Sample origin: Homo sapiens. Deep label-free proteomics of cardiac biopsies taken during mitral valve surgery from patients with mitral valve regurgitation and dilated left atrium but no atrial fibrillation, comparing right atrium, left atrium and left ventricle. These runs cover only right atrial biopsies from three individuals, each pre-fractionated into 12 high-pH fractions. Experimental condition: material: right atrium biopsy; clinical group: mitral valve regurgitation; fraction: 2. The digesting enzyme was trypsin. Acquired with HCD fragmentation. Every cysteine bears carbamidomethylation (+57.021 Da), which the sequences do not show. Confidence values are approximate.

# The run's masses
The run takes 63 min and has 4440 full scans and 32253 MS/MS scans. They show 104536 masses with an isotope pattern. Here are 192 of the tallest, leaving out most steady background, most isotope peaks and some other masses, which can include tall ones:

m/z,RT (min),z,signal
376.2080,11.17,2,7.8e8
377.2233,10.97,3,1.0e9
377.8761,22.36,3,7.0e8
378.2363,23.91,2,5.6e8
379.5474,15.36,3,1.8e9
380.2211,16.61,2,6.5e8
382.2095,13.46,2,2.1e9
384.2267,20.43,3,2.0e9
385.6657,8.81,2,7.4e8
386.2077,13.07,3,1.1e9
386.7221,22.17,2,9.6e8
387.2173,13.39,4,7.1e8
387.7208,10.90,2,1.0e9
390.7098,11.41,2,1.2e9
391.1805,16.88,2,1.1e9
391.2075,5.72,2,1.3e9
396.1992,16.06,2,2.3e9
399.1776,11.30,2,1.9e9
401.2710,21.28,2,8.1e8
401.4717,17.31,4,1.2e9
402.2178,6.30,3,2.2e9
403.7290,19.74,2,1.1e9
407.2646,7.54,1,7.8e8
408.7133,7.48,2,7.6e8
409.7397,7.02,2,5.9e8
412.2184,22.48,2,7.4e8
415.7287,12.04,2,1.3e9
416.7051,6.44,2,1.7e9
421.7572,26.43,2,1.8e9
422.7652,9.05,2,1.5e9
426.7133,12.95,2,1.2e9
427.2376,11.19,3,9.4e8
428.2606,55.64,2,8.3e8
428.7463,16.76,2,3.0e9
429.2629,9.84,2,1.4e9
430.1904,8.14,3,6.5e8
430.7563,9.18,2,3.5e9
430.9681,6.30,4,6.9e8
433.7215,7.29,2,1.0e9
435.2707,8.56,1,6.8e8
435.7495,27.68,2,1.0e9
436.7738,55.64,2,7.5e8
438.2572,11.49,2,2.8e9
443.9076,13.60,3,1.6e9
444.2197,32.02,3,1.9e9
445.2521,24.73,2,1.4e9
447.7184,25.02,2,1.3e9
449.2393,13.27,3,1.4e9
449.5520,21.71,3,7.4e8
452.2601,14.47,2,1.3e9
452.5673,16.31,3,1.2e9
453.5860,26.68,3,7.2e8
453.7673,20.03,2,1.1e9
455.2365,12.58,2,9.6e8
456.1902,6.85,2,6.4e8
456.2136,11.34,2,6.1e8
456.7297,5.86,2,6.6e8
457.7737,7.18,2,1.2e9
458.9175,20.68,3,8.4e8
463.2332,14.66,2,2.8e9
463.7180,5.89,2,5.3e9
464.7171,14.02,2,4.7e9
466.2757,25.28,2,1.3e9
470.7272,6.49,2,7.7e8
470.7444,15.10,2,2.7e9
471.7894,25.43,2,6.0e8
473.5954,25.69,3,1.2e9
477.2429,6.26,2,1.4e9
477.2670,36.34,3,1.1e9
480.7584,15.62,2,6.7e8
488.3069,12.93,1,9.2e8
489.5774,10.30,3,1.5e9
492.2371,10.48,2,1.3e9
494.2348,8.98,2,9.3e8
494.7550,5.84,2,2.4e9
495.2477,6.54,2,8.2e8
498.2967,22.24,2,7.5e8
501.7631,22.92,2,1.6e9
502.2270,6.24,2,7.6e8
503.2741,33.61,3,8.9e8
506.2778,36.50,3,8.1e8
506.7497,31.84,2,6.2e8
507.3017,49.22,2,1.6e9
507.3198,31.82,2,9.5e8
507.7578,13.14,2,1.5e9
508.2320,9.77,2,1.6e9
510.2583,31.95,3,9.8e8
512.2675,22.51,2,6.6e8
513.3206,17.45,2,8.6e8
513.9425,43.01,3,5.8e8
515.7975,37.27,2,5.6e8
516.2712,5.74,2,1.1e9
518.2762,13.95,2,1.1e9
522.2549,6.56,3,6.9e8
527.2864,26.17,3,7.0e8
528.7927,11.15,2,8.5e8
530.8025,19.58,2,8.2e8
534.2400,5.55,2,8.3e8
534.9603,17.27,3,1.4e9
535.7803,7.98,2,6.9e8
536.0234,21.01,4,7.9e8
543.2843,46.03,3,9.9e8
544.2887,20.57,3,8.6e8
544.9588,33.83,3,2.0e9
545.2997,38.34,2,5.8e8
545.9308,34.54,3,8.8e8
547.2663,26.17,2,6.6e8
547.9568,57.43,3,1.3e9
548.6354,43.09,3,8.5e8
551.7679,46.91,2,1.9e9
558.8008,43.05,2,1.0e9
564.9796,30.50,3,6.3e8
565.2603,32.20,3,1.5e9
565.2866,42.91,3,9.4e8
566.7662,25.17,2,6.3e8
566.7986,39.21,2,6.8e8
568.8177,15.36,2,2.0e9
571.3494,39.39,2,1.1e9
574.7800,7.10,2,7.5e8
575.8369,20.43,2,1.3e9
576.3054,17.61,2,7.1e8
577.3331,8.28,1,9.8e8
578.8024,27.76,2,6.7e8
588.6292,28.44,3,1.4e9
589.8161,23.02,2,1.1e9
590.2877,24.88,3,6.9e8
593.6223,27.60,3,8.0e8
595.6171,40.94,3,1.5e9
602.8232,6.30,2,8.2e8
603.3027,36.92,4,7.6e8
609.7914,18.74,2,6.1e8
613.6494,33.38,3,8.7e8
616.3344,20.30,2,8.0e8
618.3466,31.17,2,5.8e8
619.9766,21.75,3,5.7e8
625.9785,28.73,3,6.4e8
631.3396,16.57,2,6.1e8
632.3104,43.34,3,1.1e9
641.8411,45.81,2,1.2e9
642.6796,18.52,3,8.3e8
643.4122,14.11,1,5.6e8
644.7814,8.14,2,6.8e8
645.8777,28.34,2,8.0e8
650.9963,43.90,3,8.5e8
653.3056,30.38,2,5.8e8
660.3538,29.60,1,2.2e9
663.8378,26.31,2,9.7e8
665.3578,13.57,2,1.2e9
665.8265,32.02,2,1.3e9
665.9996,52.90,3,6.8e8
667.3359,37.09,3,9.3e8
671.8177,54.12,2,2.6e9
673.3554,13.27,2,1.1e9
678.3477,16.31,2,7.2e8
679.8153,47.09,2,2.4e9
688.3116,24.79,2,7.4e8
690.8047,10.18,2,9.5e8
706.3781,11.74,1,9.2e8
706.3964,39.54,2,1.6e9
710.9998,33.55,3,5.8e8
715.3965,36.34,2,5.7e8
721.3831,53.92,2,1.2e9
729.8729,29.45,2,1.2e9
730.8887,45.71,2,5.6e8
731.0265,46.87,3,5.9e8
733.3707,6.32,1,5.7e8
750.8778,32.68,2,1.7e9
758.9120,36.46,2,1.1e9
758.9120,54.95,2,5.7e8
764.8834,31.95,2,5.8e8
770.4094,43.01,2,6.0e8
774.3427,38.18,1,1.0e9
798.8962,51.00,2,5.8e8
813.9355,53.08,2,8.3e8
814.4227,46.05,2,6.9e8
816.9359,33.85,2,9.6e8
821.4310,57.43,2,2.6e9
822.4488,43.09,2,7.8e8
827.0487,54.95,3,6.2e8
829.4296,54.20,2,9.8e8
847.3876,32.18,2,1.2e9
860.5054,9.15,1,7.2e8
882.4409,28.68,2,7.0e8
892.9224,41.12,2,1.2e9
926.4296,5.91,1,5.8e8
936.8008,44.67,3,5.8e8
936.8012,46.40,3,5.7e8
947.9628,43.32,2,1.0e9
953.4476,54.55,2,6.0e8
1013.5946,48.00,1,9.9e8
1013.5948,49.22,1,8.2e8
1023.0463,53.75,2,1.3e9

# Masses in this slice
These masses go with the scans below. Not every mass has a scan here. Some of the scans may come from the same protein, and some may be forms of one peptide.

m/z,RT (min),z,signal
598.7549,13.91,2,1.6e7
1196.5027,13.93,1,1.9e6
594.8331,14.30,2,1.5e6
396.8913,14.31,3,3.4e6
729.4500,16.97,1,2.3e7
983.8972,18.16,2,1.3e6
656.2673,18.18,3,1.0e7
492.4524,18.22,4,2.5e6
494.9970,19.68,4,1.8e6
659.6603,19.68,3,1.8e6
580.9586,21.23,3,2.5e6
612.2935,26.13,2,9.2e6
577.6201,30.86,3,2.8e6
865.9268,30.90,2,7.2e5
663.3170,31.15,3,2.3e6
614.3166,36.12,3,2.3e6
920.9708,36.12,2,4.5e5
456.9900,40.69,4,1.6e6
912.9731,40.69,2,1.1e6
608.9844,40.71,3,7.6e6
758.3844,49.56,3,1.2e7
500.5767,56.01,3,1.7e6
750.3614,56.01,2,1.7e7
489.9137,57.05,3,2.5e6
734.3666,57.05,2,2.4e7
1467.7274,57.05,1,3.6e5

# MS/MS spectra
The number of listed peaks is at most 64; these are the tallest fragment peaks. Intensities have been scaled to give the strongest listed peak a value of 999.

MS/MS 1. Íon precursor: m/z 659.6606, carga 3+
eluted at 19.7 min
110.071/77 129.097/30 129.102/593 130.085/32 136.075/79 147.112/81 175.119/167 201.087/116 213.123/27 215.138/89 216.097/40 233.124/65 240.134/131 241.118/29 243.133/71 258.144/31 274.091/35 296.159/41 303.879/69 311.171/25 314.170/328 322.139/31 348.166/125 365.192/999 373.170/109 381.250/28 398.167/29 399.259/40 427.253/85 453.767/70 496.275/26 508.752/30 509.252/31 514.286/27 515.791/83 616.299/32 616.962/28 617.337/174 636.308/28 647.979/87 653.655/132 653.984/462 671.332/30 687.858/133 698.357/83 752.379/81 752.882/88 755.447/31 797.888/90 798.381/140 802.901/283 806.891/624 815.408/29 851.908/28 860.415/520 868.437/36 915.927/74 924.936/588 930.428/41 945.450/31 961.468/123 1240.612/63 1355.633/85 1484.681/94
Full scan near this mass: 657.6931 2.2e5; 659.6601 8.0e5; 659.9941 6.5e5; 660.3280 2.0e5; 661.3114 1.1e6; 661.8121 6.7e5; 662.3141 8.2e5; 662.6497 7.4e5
Fragment assignments: y1 175.119, b2-H2O 240.134, b2-NH3 241.118, b2 258.144, y2-NH3 348.166, y2 365.192, b3 373.170, b8++ 508.752, b8++ 13C 509.252, y15+++ 616.962, y5 636.308, parent-H2O+++ 653.655, parent-NH3+++ 653.984, b11++ 671.332, y11++ 687.858, y12++ 752.379, y12++ 13C 752.882, b14-H2O++ 797.888, b14-NH3++ 798.381, y13++ 802.901, b14++ 806.891, y14-NH3++ 851.908, y15-H2O++ 915.927, y15++ 924.936, y8 961.468
Potential peptides:
1. KEDTEKERPVEVGDW(kyn)R - strong
Source protein: Troponin I, slow skeletal muscle (TNNI1, P19237)

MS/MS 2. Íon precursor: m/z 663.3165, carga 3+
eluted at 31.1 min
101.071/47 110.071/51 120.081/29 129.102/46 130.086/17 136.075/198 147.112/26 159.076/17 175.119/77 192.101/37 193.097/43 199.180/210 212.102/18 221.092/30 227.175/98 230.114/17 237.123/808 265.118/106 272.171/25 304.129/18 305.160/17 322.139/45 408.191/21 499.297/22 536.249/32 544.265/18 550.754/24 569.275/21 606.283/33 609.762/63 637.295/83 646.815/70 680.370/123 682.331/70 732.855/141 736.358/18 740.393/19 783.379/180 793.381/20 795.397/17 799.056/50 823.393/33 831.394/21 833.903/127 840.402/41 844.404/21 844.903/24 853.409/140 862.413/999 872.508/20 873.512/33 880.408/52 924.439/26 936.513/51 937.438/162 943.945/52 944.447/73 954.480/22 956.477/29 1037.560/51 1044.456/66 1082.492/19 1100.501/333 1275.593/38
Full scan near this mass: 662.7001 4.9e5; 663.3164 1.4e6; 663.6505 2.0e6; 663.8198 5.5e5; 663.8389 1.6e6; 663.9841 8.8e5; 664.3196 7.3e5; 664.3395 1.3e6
Fragment assignments: Imm-F 120.081, Imm-Y 136.075, int. GT 159.076, y1 175.119, int. YG-CO 193.097, int. YG 221.092, a2 237.123, b2 265.118, b3-H2O 304.129, y2-NH3 305.160, b3 322.139, y11++ 646.815, y6 680.370, y12++ 682.331, y13++ 732.855, y14++ 783.379, y7 795.397, y15++ 833.903, y16-H2O++ 853.409, y16++ 862.413, y8 924.439, y17++ 943.945, y17++ 13C 944.447, y11-NH3 1275.593
Potential peptides:
1. TYGTTTAPRDEDGSTLFR - very strong
Source protein: 182 kDa tankyrase-1-binding protein (TNKS1BP1, Q9C0C2)
Looks chimeric with: IIYGGSVTGATCK, 2+, precursor 663.84. Ions: y1 147.112, b2 227.175, y3 408.191, y5 536.249, y6 637.295, y8 823.393, y10 937.438, y11 1100.501

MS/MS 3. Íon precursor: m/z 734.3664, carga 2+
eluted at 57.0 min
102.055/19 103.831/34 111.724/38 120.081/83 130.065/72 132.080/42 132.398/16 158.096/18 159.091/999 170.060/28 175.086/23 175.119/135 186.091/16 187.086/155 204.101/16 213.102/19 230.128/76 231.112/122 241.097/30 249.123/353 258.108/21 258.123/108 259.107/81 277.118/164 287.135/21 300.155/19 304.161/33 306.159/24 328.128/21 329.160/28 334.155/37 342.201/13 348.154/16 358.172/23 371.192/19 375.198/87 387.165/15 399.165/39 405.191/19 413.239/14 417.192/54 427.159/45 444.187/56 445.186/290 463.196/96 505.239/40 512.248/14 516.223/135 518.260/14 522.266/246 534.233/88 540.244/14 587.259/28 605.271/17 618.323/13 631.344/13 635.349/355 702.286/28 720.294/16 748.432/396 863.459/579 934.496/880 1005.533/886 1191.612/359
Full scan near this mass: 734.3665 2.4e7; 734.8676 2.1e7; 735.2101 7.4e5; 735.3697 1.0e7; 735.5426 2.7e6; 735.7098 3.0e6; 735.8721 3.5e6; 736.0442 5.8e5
Fragment assignments: a1 102.055, Imm-F 120.081, Imm-W 159.091, y1 175.119, int. WA-CO 230.128, a2 249.123, int. AAD 258.108, int. WA 258.123, b2-H2O 259.107, b2 277.118, y2-NH3 287.135, int. ADI 300.155, y2 304.161, int. FW-CO 306.159, int. WAA 329.160, int. FW 334.155, int. DII 342.201, int. FAE 348.154, y3-NH3 358.172, int. AADI 371.192, y3 375.198, int. FWA 405.191, int. ADII 413.239, int. WAAD 444.187, b3-H2O 445.186, b3 463.196, y4-NH3 505.239, b4-H2O 516.223, y4 522.266, b4 534.233, b5-H2O 587.259, b5 605.271, y5-NH3 618.323, y5 635.349, b6-H2O 702.286, b6 720.294, y6 748.432, y7 863.459, y8 934.496, y9 1005.533, y10 1191.612
Potential peptides:
1. EFWAADIIFAER - very strong
Source protein: Histone-lysine N-methyltransferase SMYD1 (SMYD1, Q8NB12)

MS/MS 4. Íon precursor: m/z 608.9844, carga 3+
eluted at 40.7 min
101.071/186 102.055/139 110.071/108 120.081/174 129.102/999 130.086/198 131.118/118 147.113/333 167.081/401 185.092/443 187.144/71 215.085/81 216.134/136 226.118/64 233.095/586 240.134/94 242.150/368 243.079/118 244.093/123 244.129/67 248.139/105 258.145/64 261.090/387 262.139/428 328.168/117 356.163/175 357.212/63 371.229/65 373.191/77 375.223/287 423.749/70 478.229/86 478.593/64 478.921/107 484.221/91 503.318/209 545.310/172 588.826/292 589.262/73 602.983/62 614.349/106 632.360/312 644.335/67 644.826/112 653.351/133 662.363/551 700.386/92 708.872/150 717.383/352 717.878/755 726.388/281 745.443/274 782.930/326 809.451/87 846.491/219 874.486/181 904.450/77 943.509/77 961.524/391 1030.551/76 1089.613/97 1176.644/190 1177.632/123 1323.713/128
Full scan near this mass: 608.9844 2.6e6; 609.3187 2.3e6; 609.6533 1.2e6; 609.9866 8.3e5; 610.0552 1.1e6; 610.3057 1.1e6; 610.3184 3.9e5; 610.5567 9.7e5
Fragment assignments: Imm-Q 101.071, a1 102.055, Imm-F 120.081, y1-H2O 129.102, y1-NH3 130.086, y1 147.113, int. SK 216.134, a2 233.095, int. EK-H2O 240.134, int. IQ 242.150, b2-H2O 243.079, y2-H2O 244.129, int. EK 258.145, b2 261.090, y2 262.139, b3-H2O 356.163, y3-H2O 357.212, int. LEK 371.229, int. MIQ 373.191, y3 375.223, y7++ 423.749, int. FSKD 478.229, b4-H2O 484.221, y4 503.318, y9++ 545.310, y10++ 588.826, parent-H2O+++ 602.983, y5-H2O 614.349, y5 632.360, y11-H2O++ 653.351, y11++ 662.363, y12-H2O++ 717.383, y12-NH3++ 717.878, y12++ 726.388, y6 745.443, y13++ 782.930, y7 846.491, y8-H2O 943.509, y8 961.524, y9 1089.613, y10 1176.644, y11 1323.713
Potential peptides:
1. EMIQFSKDTLEKIDK - very strong
Source protein: Histone-lysine N-methyltransferase SMYD1 (SMYD1, Q8NB12)

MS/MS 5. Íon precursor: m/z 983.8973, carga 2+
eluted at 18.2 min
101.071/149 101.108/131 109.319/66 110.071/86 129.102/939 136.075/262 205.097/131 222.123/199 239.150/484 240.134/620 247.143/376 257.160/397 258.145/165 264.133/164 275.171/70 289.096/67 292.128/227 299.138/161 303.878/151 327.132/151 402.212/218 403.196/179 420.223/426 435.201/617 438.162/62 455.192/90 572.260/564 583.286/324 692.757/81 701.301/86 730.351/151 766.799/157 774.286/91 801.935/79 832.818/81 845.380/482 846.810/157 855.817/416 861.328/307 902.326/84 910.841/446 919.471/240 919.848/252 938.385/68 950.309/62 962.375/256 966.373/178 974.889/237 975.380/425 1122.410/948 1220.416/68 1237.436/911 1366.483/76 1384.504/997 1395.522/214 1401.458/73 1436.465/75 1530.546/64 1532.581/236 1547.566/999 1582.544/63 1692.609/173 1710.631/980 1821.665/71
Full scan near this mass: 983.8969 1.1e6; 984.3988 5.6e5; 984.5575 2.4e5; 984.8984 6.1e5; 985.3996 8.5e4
Fragment assignments: Imm-Q 101.071, a1 101.108, Imm-H 110.071, y1-H2O 129.102, Imm-Y 136.075, b2-H2O 239.150, b2-NH3 240.134, b2 257.160, y2-NH3 258.145, int. QY-CO 264.133, y2 275.171, int. CQ 289.096, int. QY 292.128, int. YY-CO 299.138, int. YY 327.132, b3-H2O 402.212, b3-NH3 403.196, b3 420.223, y3 435.201, int. QYY 455.192, y4 572.260, b4 583.286, y10++ 692.757, y5 701.301, b5 730.351, b11++ 766.799, y11++ 774.286, b6 845.380, b12++ 846.810, y12++ 855.817, y6 861.328, b13-NH3++ 902.326, b13++ 910.841, y13++ 919.848, y7 962.375, parent-H2O++ 974.889, parent-NH3++ 975.380, y8 1122.410, y9-NH3 1220.416, y9 1237.436, y10-H2O 1366.483, y10 1384.504, b10 1395.522, y11-NH3 1530.546, b11 1532.581, y11 1547.566, b12 1692.609, y12 1710.631, y13-NH3 1821.665
Potential peptides:
1. KQYYFDCTCEHCQK - very strong
Source protein: Histone-lysine N-methyltransferase SMYD1 (SMYD1, Q8NB12)

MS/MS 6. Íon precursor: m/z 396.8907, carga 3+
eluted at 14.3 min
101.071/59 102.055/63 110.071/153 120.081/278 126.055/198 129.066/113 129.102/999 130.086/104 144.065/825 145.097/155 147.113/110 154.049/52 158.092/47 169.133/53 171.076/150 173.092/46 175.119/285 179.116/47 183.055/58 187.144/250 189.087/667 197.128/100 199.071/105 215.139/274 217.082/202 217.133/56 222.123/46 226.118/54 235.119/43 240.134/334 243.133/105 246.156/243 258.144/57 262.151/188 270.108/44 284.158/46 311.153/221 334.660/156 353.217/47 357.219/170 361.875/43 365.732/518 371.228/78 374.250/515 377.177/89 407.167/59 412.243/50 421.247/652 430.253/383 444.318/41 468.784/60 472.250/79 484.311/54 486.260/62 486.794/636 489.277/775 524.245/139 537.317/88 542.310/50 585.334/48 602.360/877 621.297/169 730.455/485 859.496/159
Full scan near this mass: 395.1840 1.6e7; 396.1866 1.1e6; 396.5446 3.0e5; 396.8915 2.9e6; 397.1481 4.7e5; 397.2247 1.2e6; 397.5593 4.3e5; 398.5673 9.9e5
Fragment assignments: Imm-E 102.055, y1-NH3 158.092, y1 175.119, y3-NH3++ 179.116, int. TL-CO 187.144, a2 189.087, int. TL-H2O 197.128, b2-H2O 199.071, int. TL 215.139, b2 217.082, int. EK-H2O 240.134, int. LE 243.133, y2 246.156, int. EK 258.144, int. LEK-H2O 353.217, y6++ 365.732, int. LEK 371.228, y3 374.250, y7-H2O++ 421.247, y7++ 430.253, int. LEKI 484.311, y8++ 486.794, y4 489.277, y9++ 537.317, y5-NH3 585.334, y5 602.360, y6 730.455, y7 859.496
Potential peptides:
1. DTLEKIDKAR - very strong
Source protein: Histone-lysine N-methyltransferase SMYD1 (SMYD1, Q8NB12)

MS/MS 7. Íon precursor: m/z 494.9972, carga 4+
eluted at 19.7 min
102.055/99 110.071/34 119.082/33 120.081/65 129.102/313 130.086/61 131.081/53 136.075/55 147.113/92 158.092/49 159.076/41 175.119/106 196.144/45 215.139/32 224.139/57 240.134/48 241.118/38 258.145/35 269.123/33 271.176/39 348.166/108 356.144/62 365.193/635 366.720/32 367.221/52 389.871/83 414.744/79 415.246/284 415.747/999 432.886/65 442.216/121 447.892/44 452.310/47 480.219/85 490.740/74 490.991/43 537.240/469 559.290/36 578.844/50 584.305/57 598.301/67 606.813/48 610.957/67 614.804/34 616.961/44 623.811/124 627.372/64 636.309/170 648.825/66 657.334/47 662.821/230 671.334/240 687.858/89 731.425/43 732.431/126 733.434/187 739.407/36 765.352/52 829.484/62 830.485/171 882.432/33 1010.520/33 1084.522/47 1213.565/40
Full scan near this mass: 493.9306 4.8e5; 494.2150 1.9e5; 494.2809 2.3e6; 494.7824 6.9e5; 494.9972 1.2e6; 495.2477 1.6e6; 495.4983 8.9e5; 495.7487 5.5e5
Same neutral mass as scan 1, at another charge and at about the same time. Shared peaks include that scan's b2, b11++, y1, y2, y5, y11++ and y15+++.
Fragment assignments: Imm-E 102.055, y1-NH3 158.092, y1 175.119, b2-H2O 240.134, b2-NH3 241.118, b2 258.145, y4++ 269.123, y2-NH3 348.166, b3-NH3 356.144, y2 365.193, b11+++ 447.892, y3 480.219, parent-NH3++++ 490.740, parent-NH3++++ 13C 490.991, y4 537.240, y9++ 559.290, b10-NH3++ 598.301, b10++ 606.813, y10-H2O++ 614.804, y15+++ 616.961, y10++ 623.811, y5 636.309, b11-NH3++ 662.821, b11++ 671.334, y11++ 687.858, y6 765.352
Potential peptides:
1. KEDTEKERPVEVGDW(kyn)R - strong
Source protein: Troponin I, slow skeletal muscle (TNNI1, P19237)

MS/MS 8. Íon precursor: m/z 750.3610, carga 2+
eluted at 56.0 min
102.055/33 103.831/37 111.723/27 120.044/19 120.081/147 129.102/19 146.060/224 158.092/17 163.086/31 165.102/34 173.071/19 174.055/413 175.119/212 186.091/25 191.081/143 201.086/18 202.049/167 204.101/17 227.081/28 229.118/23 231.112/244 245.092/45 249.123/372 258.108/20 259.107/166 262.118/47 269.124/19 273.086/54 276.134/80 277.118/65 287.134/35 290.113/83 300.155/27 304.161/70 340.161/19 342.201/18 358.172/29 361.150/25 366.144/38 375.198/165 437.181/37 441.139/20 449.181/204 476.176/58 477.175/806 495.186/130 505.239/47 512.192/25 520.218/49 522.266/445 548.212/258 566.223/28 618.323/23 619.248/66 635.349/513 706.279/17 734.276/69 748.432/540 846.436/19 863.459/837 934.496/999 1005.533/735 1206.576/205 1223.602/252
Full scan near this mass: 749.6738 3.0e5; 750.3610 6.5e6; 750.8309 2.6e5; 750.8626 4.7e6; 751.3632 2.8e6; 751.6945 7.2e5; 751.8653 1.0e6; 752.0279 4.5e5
Relative to scan 3, the neutral mass is about 31.99 Da heavier. Shared peaks include scan 3's y2, y3, y4, y5, y6, y7, y8 and y9. Shifted by that mass: scan 3's b3 to 495.186, b4 to 566.223, y10 to 1223.602.
Fragment assignments: a1 102.055, Imm-F 120.081, y1-NH3 158.092, y1 175.119, int. AE 201.086, int. DI 229.118, a2 249.123, int. AAD 258.108, b2-H2O 259.107, int. W(diox)A-CO 262.118, b2 277.118, y2-NH3 287.134, int. W(diox)A 290.113, int. ADI 300.155, y2 304.161, int. DII 342.201, y3-NH3 358.172, int. W(diox)AA 361.150, int. FW(diox) 366.144, y3 375.198, int. FW(diox)A 437.181, int. W(diox)AAD 476.176, b3-H2O 477.175, b3 495.186, y4-NH3 505.239, y4 522.266, b4-H2O 548.212, b4 566.223, y5-NH3 618.323, b5-H2O 619.248, y5 635.349, b6-H2O 734.276, y6 748.432, y7-NH3 846.436, y7 863.459, y8 934.496, y9 1005.533, y10-NH3 1206.576, y10 1223.602
Potential peptides:
1. EFW(diox)AADIIFAER - strong
Source protein: Histone-lysine N-methyltransferase SMYD1 (SMYD1, Q8NB12)

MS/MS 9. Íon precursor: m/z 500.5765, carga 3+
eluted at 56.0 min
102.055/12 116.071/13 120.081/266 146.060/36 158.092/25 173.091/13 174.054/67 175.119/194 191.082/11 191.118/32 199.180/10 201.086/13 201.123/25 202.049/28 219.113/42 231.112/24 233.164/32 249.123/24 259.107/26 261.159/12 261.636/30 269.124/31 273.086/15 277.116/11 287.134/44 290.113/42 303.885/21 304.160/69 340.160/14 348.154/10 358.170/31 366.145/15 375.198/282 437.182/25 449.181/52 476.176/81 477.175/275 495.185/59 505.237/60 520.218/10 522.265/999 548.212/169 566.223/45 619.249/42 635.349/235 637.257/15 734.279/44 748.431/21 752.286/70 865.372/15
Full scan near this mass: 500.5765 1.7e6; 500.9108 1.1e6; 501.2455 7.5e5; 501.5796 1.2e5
Same neutral mass as scan 8, in a different charge state and at about the same time. The peaks in common include scan 8's b3, b4, y1, y2, y3, y4, y5 and y6.
Fragment assignments: a1 102.055, Imm-F 120.081, y1-NH3 158.092, int. AE-CO 173.091, y1 175.119, int. FA-CO 191.118, int. AE 201.086, int. FA 219.113, int. IF-CO 233.164, a2 249.123, b2-H2O 259.107, int. IF 261.159, y4++ 261.636, b2 277.116, y2-NH3 287.134, int. W(diox)A 290.113, y2 304.160, int. FAE 348.154, y3-NH3 358.170, int. FW(diox) 366.145, y3 375.198, int. FW(diox)A 437.182, int. W(diox)AAD 476.176, b3-H2O 477.175, b3 495.185, y4-NH3 505.237, y4 522.265, b4-H2O 548.212, b4 566.223, b5-H2O 619.249, y5 635.349, b5 637.257, b6-H2O 734.279, y6 748.431, b6 752.286, b7 865.372
Potential peptides:
1. EFW(diox)AADIIFAER - strong
Source protein: Histone-lysine N-methyltransferase SMYD1 (SMYD1, Q8NB12)

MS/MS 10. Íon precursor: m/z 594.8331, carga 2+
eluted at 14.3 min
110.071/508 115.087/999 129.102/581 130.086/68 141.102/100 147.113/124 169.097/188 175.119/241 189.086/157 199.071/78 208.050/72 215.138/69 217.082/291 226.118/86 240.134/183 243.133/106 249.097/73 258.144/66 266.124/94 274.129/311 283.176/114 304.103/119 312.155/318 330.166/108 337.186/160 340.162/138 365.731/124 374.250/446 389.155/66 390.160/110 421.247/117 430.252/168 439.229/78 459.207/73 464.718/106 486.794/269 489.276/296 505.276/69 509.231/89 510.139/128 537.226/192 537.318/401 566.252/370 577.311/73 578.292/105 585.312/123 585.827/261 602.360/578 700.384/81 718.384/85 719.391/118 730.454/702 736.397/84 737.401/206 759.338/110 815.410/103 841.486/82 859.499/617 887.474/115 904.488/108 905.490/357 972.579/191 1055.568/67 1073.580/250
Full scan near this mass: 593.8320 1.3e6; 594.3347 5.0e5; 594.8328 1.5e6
The same neutral mass as scan 6, at another charge and at about the same time. The peaks in common include that scan's y4, y5, y6, y6++, y7, y7++, y8++ and y9++.
Fragment assignments: y1 175.119, a2 189.086, b2-H2O 199.071, int. TL 215.138, b2 217.082, int. EK-H2O 240.134, int. LE 243.133, int. EK 258.144, b3-H2O 312.155, b3 330.166, y6++ 365.731, y3 374.250, y7-H2O++ 421.247, y7++ 430.252, b4 459.207, y8++ 486.794, y4 489.276, y9++ 537.318, parent-H2O++ 585.827, y5 602.360, b6 700.384, y6 730.454, b7 815.410, y7-H2O 841.486, y7 859.499, y8 972.579
Potential peptides:
1. DTLEKIDKAR - very strong
Source protein: Histone-lysine N-methyltransferase SMYD1 (SMYD1, Q8NB12)

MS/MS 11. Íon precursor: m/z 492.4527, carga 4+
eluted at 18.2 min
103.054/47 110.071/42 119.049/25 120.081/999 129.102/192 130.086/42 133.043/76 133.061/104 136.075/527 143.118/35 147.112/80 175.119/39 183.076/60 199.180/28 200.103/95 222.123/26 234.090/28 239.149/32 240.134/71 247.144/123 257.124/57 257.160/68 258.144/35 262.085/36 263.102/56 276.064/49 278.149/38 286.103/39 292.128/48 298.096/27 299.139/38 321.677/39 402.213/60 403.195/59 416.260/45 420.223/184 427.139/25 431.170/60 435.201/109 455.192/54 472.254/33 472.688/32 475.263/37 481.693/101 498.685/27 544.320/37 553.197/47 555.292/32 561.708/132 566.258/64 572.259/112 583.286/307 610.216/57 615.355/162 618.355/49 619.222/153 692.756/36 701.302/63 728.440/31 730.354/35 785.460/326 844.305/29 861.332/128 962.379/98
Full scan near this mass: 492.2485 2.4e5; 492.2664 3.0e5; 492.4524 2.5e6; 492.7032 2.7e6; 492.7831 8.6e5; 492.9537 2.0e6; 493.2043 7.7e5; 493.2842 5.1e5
Same neutral mass as scan 5, in a different charge state and at about the same time. Recurring here: scan 5's b4, b5, y3, y4, y5, y6, y7 and y10++.
Fragment assignments: Imm-H 110.071, b2-H2O++ 120.081, y1-H2O 129.102, y1-NH3 130.086, Imm-C(cam) 133.043, Imm-Y 136.075, y1 147.112, int. CT-CO 234.090, b2-H2O 239.149, b2-NH3 240.134, b2 257.160, y2-NH3 258.144, int. CT 262.085, int. FD 263.102, int. DC 276.064, int. QY 292.128, int. HC 298.096, b3-H2O 402.213, b3-NH3 403.195, b3 420.223, int. CEH 427.139, y6++ 431.170, y3 435.201, int. QYY 455.192, y7-H2O++ 472.688, y7++ 481.693, y8-NH3++ 553.197, a4 555.292, y8++ 561.708, b4-NH3 566.258, y4 572.259, b4 583.286, y9-H2O++ 610.216, y9++ 619.222, y10++ 692.756, y5 701.302, b5 730.354, y6-NH3 844.305, y6 861.332, y7 962.379
Potential peptides:
1. KQYYFDCTCEHCQK - very strong
Source protein: Histone-lysine N-methyltransferase SMYD1 (SMYD1, Q8NB12)
Looks chimeric with: AQGIAQGAIR, 2+, precursor 492.78. Ions: y1 175.119, b2 200.103, b3 257.124, y4 416.260, y5 544.320, y6 615.355, y7 728.440, y8 785.460

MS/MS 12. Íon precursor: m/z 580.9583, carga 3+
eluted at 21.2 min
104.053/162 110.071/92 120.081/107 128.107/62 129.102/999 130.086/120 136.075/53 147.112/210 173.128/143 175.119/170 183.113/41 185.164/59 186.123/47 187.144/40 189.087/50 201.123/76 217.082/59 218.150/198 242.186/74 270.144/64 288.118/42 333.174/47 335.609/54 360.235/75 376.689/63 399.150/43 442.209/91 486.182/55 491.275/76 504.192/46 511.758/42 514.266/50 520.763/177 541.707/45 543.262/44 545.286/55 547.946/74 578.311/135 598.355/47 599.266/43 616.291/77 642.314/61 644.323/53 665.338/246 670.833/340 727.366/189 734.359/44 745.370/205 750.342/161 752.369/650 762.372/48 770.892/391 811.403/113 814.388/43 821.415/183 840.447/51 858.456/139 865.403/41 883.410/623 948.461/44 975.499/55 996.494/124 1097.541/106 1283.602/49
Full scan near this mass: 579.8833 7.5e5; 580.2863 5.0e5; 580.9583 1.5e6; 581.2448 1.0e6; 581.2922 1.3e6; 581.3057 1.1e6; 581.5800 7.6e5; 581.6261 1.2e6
Fragment assignments: Imm-M 104.053, y1 175.119, int. GK 186.123, int. SE-CO 189.087, int. SE 217.082, b2 242.186, int. GET 288.118, y6++ 333.174, y3 360.235, y7++ 376.689, y8++ 442.209, y4 491.275, y15+++ 543.262, y5 578.311, b6 644.323, y6 665.338, b7-H2O 727.366, y7-H2O 734.359, b7 745.370, y14++ 750.342, y7 752.369, y15++ 814.388, b8-H2O 840.447, b8 858.456, y8-H2O 865.403, y8 883.410, y9 996.494, y10 1097.541, y12 1283.602
Potential peptides:
1. LKSEGETIMSSSMGKR - very strong
Source protein: Coatomer subunit delta (ARCN1, P48444)

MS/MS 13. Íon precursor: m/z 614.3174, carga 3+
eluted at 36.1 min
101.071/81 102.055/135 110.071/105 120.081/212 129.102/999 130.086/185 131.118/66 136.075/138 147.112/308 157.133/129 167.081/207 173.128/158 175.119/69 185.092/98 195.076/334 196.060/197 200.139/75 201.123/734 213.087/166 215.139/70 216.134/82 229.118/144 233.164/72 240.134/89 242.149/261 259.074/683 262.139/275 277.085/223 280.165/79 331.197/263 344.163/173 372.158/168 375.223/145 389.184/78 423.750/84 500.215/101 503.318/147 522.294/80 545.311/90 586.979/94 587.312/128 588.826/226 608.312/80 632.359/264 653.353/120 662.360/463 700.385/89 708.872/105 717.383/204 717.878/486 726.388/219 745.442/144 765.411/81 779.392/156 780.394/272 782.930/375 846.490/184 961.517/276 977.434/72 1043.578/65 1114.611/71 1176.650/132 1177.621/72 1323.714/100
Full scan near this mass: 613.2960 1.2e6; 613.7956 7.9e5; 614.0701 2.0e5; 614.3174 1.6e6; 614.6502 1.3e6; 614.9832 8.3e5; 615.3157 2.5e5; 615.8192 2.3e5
Against scan 4, this peptide measures about 16.00 Da heavier. The peaks in common include scan 4's y8, y9++, y10, y10++, y11, y11++, y12++ and y13++. Moved by the same mass: that scan's b2 to 277.085.
Fragment assignments: Imm-Q 101.071, a1 102.055, Imm-F 120.081, y1-H2O 129.102, y1-NH3 130.086, y1 147.112, int. ID-CO 201.123, b2-CH4SO 213.087, int. TL 215.139, int. SK 216.134, int. ID 229.118, int. IQ 242.149, b2-H2O 259.074, y2 262.139, b2 277.085, b3-H2O 372.158, y3 375.223, int. M(ox)IQ 389.184, y7++ 423.750, b4-H2O 500.215, y4 503.318, y9++ 545.311, y10++ 588.826, parent-H2O+++ 608.312, y5 632.359, y11-H2O++ 653.353, y11++ 662.360, y12-H2O++ 717.383, y12-NH3++ 717.878, y12++ 726.388, y6 745.442, y13++ 782.930, y7 846.490, y8 961.517, b8-H2O 977.434, y10 1176.650, y11 1323.714
Potential peptides:
1. EM(ox)IQFSKDTLEKIDK - very strong
Source protein: Histone-lysine N-methyltransferase SMYD1 (SMYD1, Q8NB12)

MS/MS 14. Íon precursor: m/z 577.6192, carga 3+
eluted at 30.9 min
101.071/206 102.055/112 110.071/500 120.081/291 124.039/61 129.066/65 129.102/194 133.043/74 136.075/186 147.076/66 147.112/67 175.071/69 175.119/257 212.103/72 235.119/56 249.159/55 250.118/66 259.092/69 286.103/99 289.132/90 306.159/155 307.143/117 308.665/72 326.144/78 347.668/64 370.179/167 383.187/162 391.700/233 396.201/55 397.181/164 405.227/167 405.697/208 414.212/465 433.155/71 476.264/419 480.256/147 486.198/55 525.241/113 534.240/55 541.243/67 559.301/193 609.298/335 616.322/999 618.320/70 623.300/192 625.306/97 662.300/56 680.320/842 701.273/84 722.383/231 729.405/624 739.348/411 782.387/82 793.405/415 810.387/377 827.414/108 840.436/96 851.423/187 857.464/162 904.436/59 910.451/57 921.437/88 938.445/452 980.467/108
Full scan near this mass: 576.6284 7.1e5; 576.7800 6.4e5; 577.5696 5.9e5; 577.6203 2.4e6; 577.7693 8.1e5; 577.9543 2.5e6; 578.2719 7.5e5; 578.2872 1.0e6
Fragment assignments: Imm-Q 101.071, Imm-H 110.071, Imm-Y 136.075, y1 175.119, int. PN 212.103, int. HP 235.119, a2 249.159, y2-NH3 289.132, y2 306.159, int. PNN 326.144, b6++ 370.179, b3-H2O 396.201, b7-NH3++ 397.181, y3 405.227, b7++ 405.697, b3 414.212, y4 476.264, int. PNNAQ 525.241, y5-CH4SO 559.301, y6-CH4SO 616.322, y5 623.300, b5 625.306, y6 680.320, y7-CH4SO 729.405, b6 739.348, y7 793.405, b7 810.387, y8-CH4SO 857.464, y8-NH3 904.436, a8 910.451, b8 938.445
Potential peptides:
1. LYHPNNAQLGM(ox)AVMR - very strong
Source protein: Histone-lysine N-methyltransferase SMYD1 (SMYD1, Q8NB12)

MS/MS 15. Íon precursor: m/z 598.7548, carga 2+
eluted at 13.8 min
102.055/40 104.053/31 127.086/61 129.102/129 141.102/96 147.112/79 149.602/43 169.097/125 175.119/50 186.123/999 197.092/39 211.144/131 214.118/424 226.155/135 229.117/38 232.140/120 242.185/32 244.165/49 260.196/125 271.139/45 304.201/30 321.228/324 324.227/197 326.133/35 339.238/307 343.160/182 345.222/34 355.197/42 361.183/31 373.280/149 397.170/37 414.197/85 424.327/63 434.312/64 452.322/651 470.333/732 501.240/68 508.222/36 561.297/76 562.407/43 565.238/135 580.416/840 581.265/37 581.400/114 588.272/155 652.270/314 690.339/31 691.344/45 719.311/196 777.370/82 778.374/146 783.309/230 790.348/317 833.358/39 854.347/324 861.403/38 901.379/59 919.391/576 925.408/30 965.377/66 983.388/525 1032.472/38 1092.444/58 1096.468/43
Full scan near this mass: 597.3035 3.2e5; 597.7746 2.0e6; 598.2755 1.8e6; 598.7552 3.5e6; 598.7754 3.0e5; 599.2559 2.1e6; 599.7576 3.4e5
Fragment assignments: Imm-E 102.055, Imm-M 104.053, y1 175.119, a2 186.123, b2-NH3 197.092, b2 214.118, y2 232.140, b3-NH3 326.133, b3 343.160, y3 361.183, b4-NH3 397.170, b4 414.197, y5-CH4SO 501.240, y4 508.222, y5 565.238, y6-CH4SO 588.272, y6 652.270, y7-CH4SO 719.311, y7 783.309, y8-CH4SO 790.348, y8 854.347, y9-CH4SO 919.391, b9 965.377, y9 983.388
Potential peptides:
1. NVEAMSGM(ox)EGR - very strong
Source protein: Troponin I, slow skeletal muscle (TNNI1, P19237)

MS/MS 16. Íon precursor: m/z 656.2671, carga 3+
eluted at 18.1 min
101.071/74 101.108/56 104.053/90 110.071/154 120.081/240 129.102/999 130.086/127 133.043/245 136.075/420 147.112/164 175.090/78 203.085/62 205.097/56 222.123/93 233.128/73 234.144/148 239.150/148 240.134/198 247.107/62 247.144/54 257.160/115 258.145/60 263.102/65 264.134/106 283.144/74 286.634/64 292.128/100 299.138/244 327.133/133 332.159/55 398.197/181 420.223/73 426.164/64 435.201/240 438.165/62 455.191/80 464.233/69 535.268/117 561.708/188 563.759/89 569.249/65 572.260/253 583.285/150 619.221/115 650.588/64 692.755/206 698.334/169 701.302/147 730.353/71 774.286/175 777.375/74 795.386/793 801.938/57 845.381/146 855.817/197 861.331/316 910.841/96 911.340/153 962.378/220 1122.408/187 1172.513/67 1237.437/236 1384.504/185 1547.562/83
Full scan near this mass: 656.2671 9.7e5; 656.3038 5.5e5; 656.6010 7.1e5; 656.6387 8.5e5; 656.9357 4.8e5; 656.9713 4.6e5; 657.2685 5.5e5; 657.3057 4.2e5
Same neutral mass as scan 5, at another charge and at about the same time. The peaks in common include that scan's y7, y8, y9, y10, y10++, y11, y11++ and y12++.
Fragment assignments: Imm-Q 101.071, a1 101.108, Imm-H 110.071, b2-H2O++ 120.081, y1-H2O 129.102, y1-NH3 130.086, Imm-C(cam) 133.043, Imm-Y 136.075, y1 147.112, b2-H2O 239.150, b2-NH3 240.134, b2 257.160, y2-NH3 258.145, int. FD 263.102, int. QY-CO 264.134, b4-H2O++ 283.144, y4++ 286.634, int. QY 292.128, int. YY-CO 299.138, int. YY 327.133, b3 420.223, int. YFD 426.164, y3 435.201, int. QYY 455.191, y8++ 561.708, y4 572.260, b4 583.285, y9++ 619.221, parent-NH3+++ 650.588, y10++ 692.755, y5 701.302, b5 730.353, y11++ 774.286, b6 845.381, y12++ 855.817, y6 861.331, b13++ 910.841, y13-NH3++ 911.340, y7 962.378, y8 1122.408, y9 1237.437, y10 1384.504, y11 1547.562
Potential peptides:
1. KQYYFDCTCEHCQK - very strong
Source protein: Histone-lysine N-methyltransferase SMYD1 (SMYD1, Q8NB12)

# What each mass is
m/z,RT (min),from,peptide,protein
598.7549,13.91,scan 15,NVEAMSGM(ox)EGR,TNNI1
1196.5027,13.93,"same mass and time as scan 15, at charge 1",NVEAMSGM(ox)EGR,TNNI1
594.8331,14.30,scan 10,DTLEKIDKAR,SMYD1
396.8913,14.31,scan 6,DTLEKIDKAR,SMYD1
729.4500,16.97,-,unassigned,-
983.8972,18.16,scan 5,KQYYFDCTCEHCQK,SMYD1
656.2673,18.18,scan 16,KQYYFDCTCEHCQK,SMYD1
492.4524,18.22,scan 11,KQYYFDCTCEHCQK,SMYD1
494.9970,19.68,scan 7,KEDTEKERPVEVGDW(kyn)R,TNNI1
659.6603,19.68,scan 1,KEDTEKERPVEVGDW(kyn)R,TNNI1
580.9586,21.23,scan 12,LKSEGETIMSSSMGKR,ARCN1
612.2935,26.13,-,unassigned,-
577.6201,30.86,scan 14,LYHPNNAQLGM(ox)AVMR,SMYD1
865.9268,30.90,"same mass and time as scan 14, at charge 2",LYHPNNAQLGM(ox)AVMR,SMYD1
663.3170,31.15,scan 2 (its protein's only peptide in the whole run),TYGTTTAPRDEDGSTLFR,TNKS1BP1 (rests on one peptide)
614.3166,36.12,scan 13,EM(ox)IQFSKDTLEKIDK,SMYD1
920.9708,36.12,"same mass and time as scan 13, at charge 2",EM(ox)IQFSKDTLEKIDK,SMYD1
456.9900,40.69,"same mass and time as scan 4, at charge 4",EMIQFSKDTLEKIDK,SMYD1
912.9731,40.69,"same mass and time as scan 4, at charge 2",EMIQFSKDTLEKIDK,SMYD1
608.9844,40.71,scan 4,EMIQFSKDTLEKIDK,SMYD1
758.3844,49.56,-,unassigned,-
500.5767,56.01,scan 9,EFW(diox)AADIIFAER,SMYD1
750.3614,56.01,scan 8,EFW(diox)AADIIFAER,SMYD1
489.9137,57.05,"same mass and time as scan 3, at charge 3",EFWAADIIFAER,SMYD1
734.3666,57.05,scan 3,EFWAADIIFAER,SMYD1
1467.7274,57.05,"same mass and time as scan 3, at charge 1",EFWAADIIFAER,SMYD1

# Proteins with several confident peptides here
- Scans 1, 7 and 15: 2 peptides of Troponin I, slow skeletal muscle (TNNI1, P19237). These scans cover residues 147-162 and 164-174 of its 187 residues.
- Scans 3, 4, 5, 6, 8, 9, 10, 11, 13, 14 and 16: 5 peptides of Histone-lysine N-methyltransferase SMYD1 (SMYD1, Q8NB12). These scans cover residues 26-37, 268-281, 304-320 and 384-398 of its 490 residues.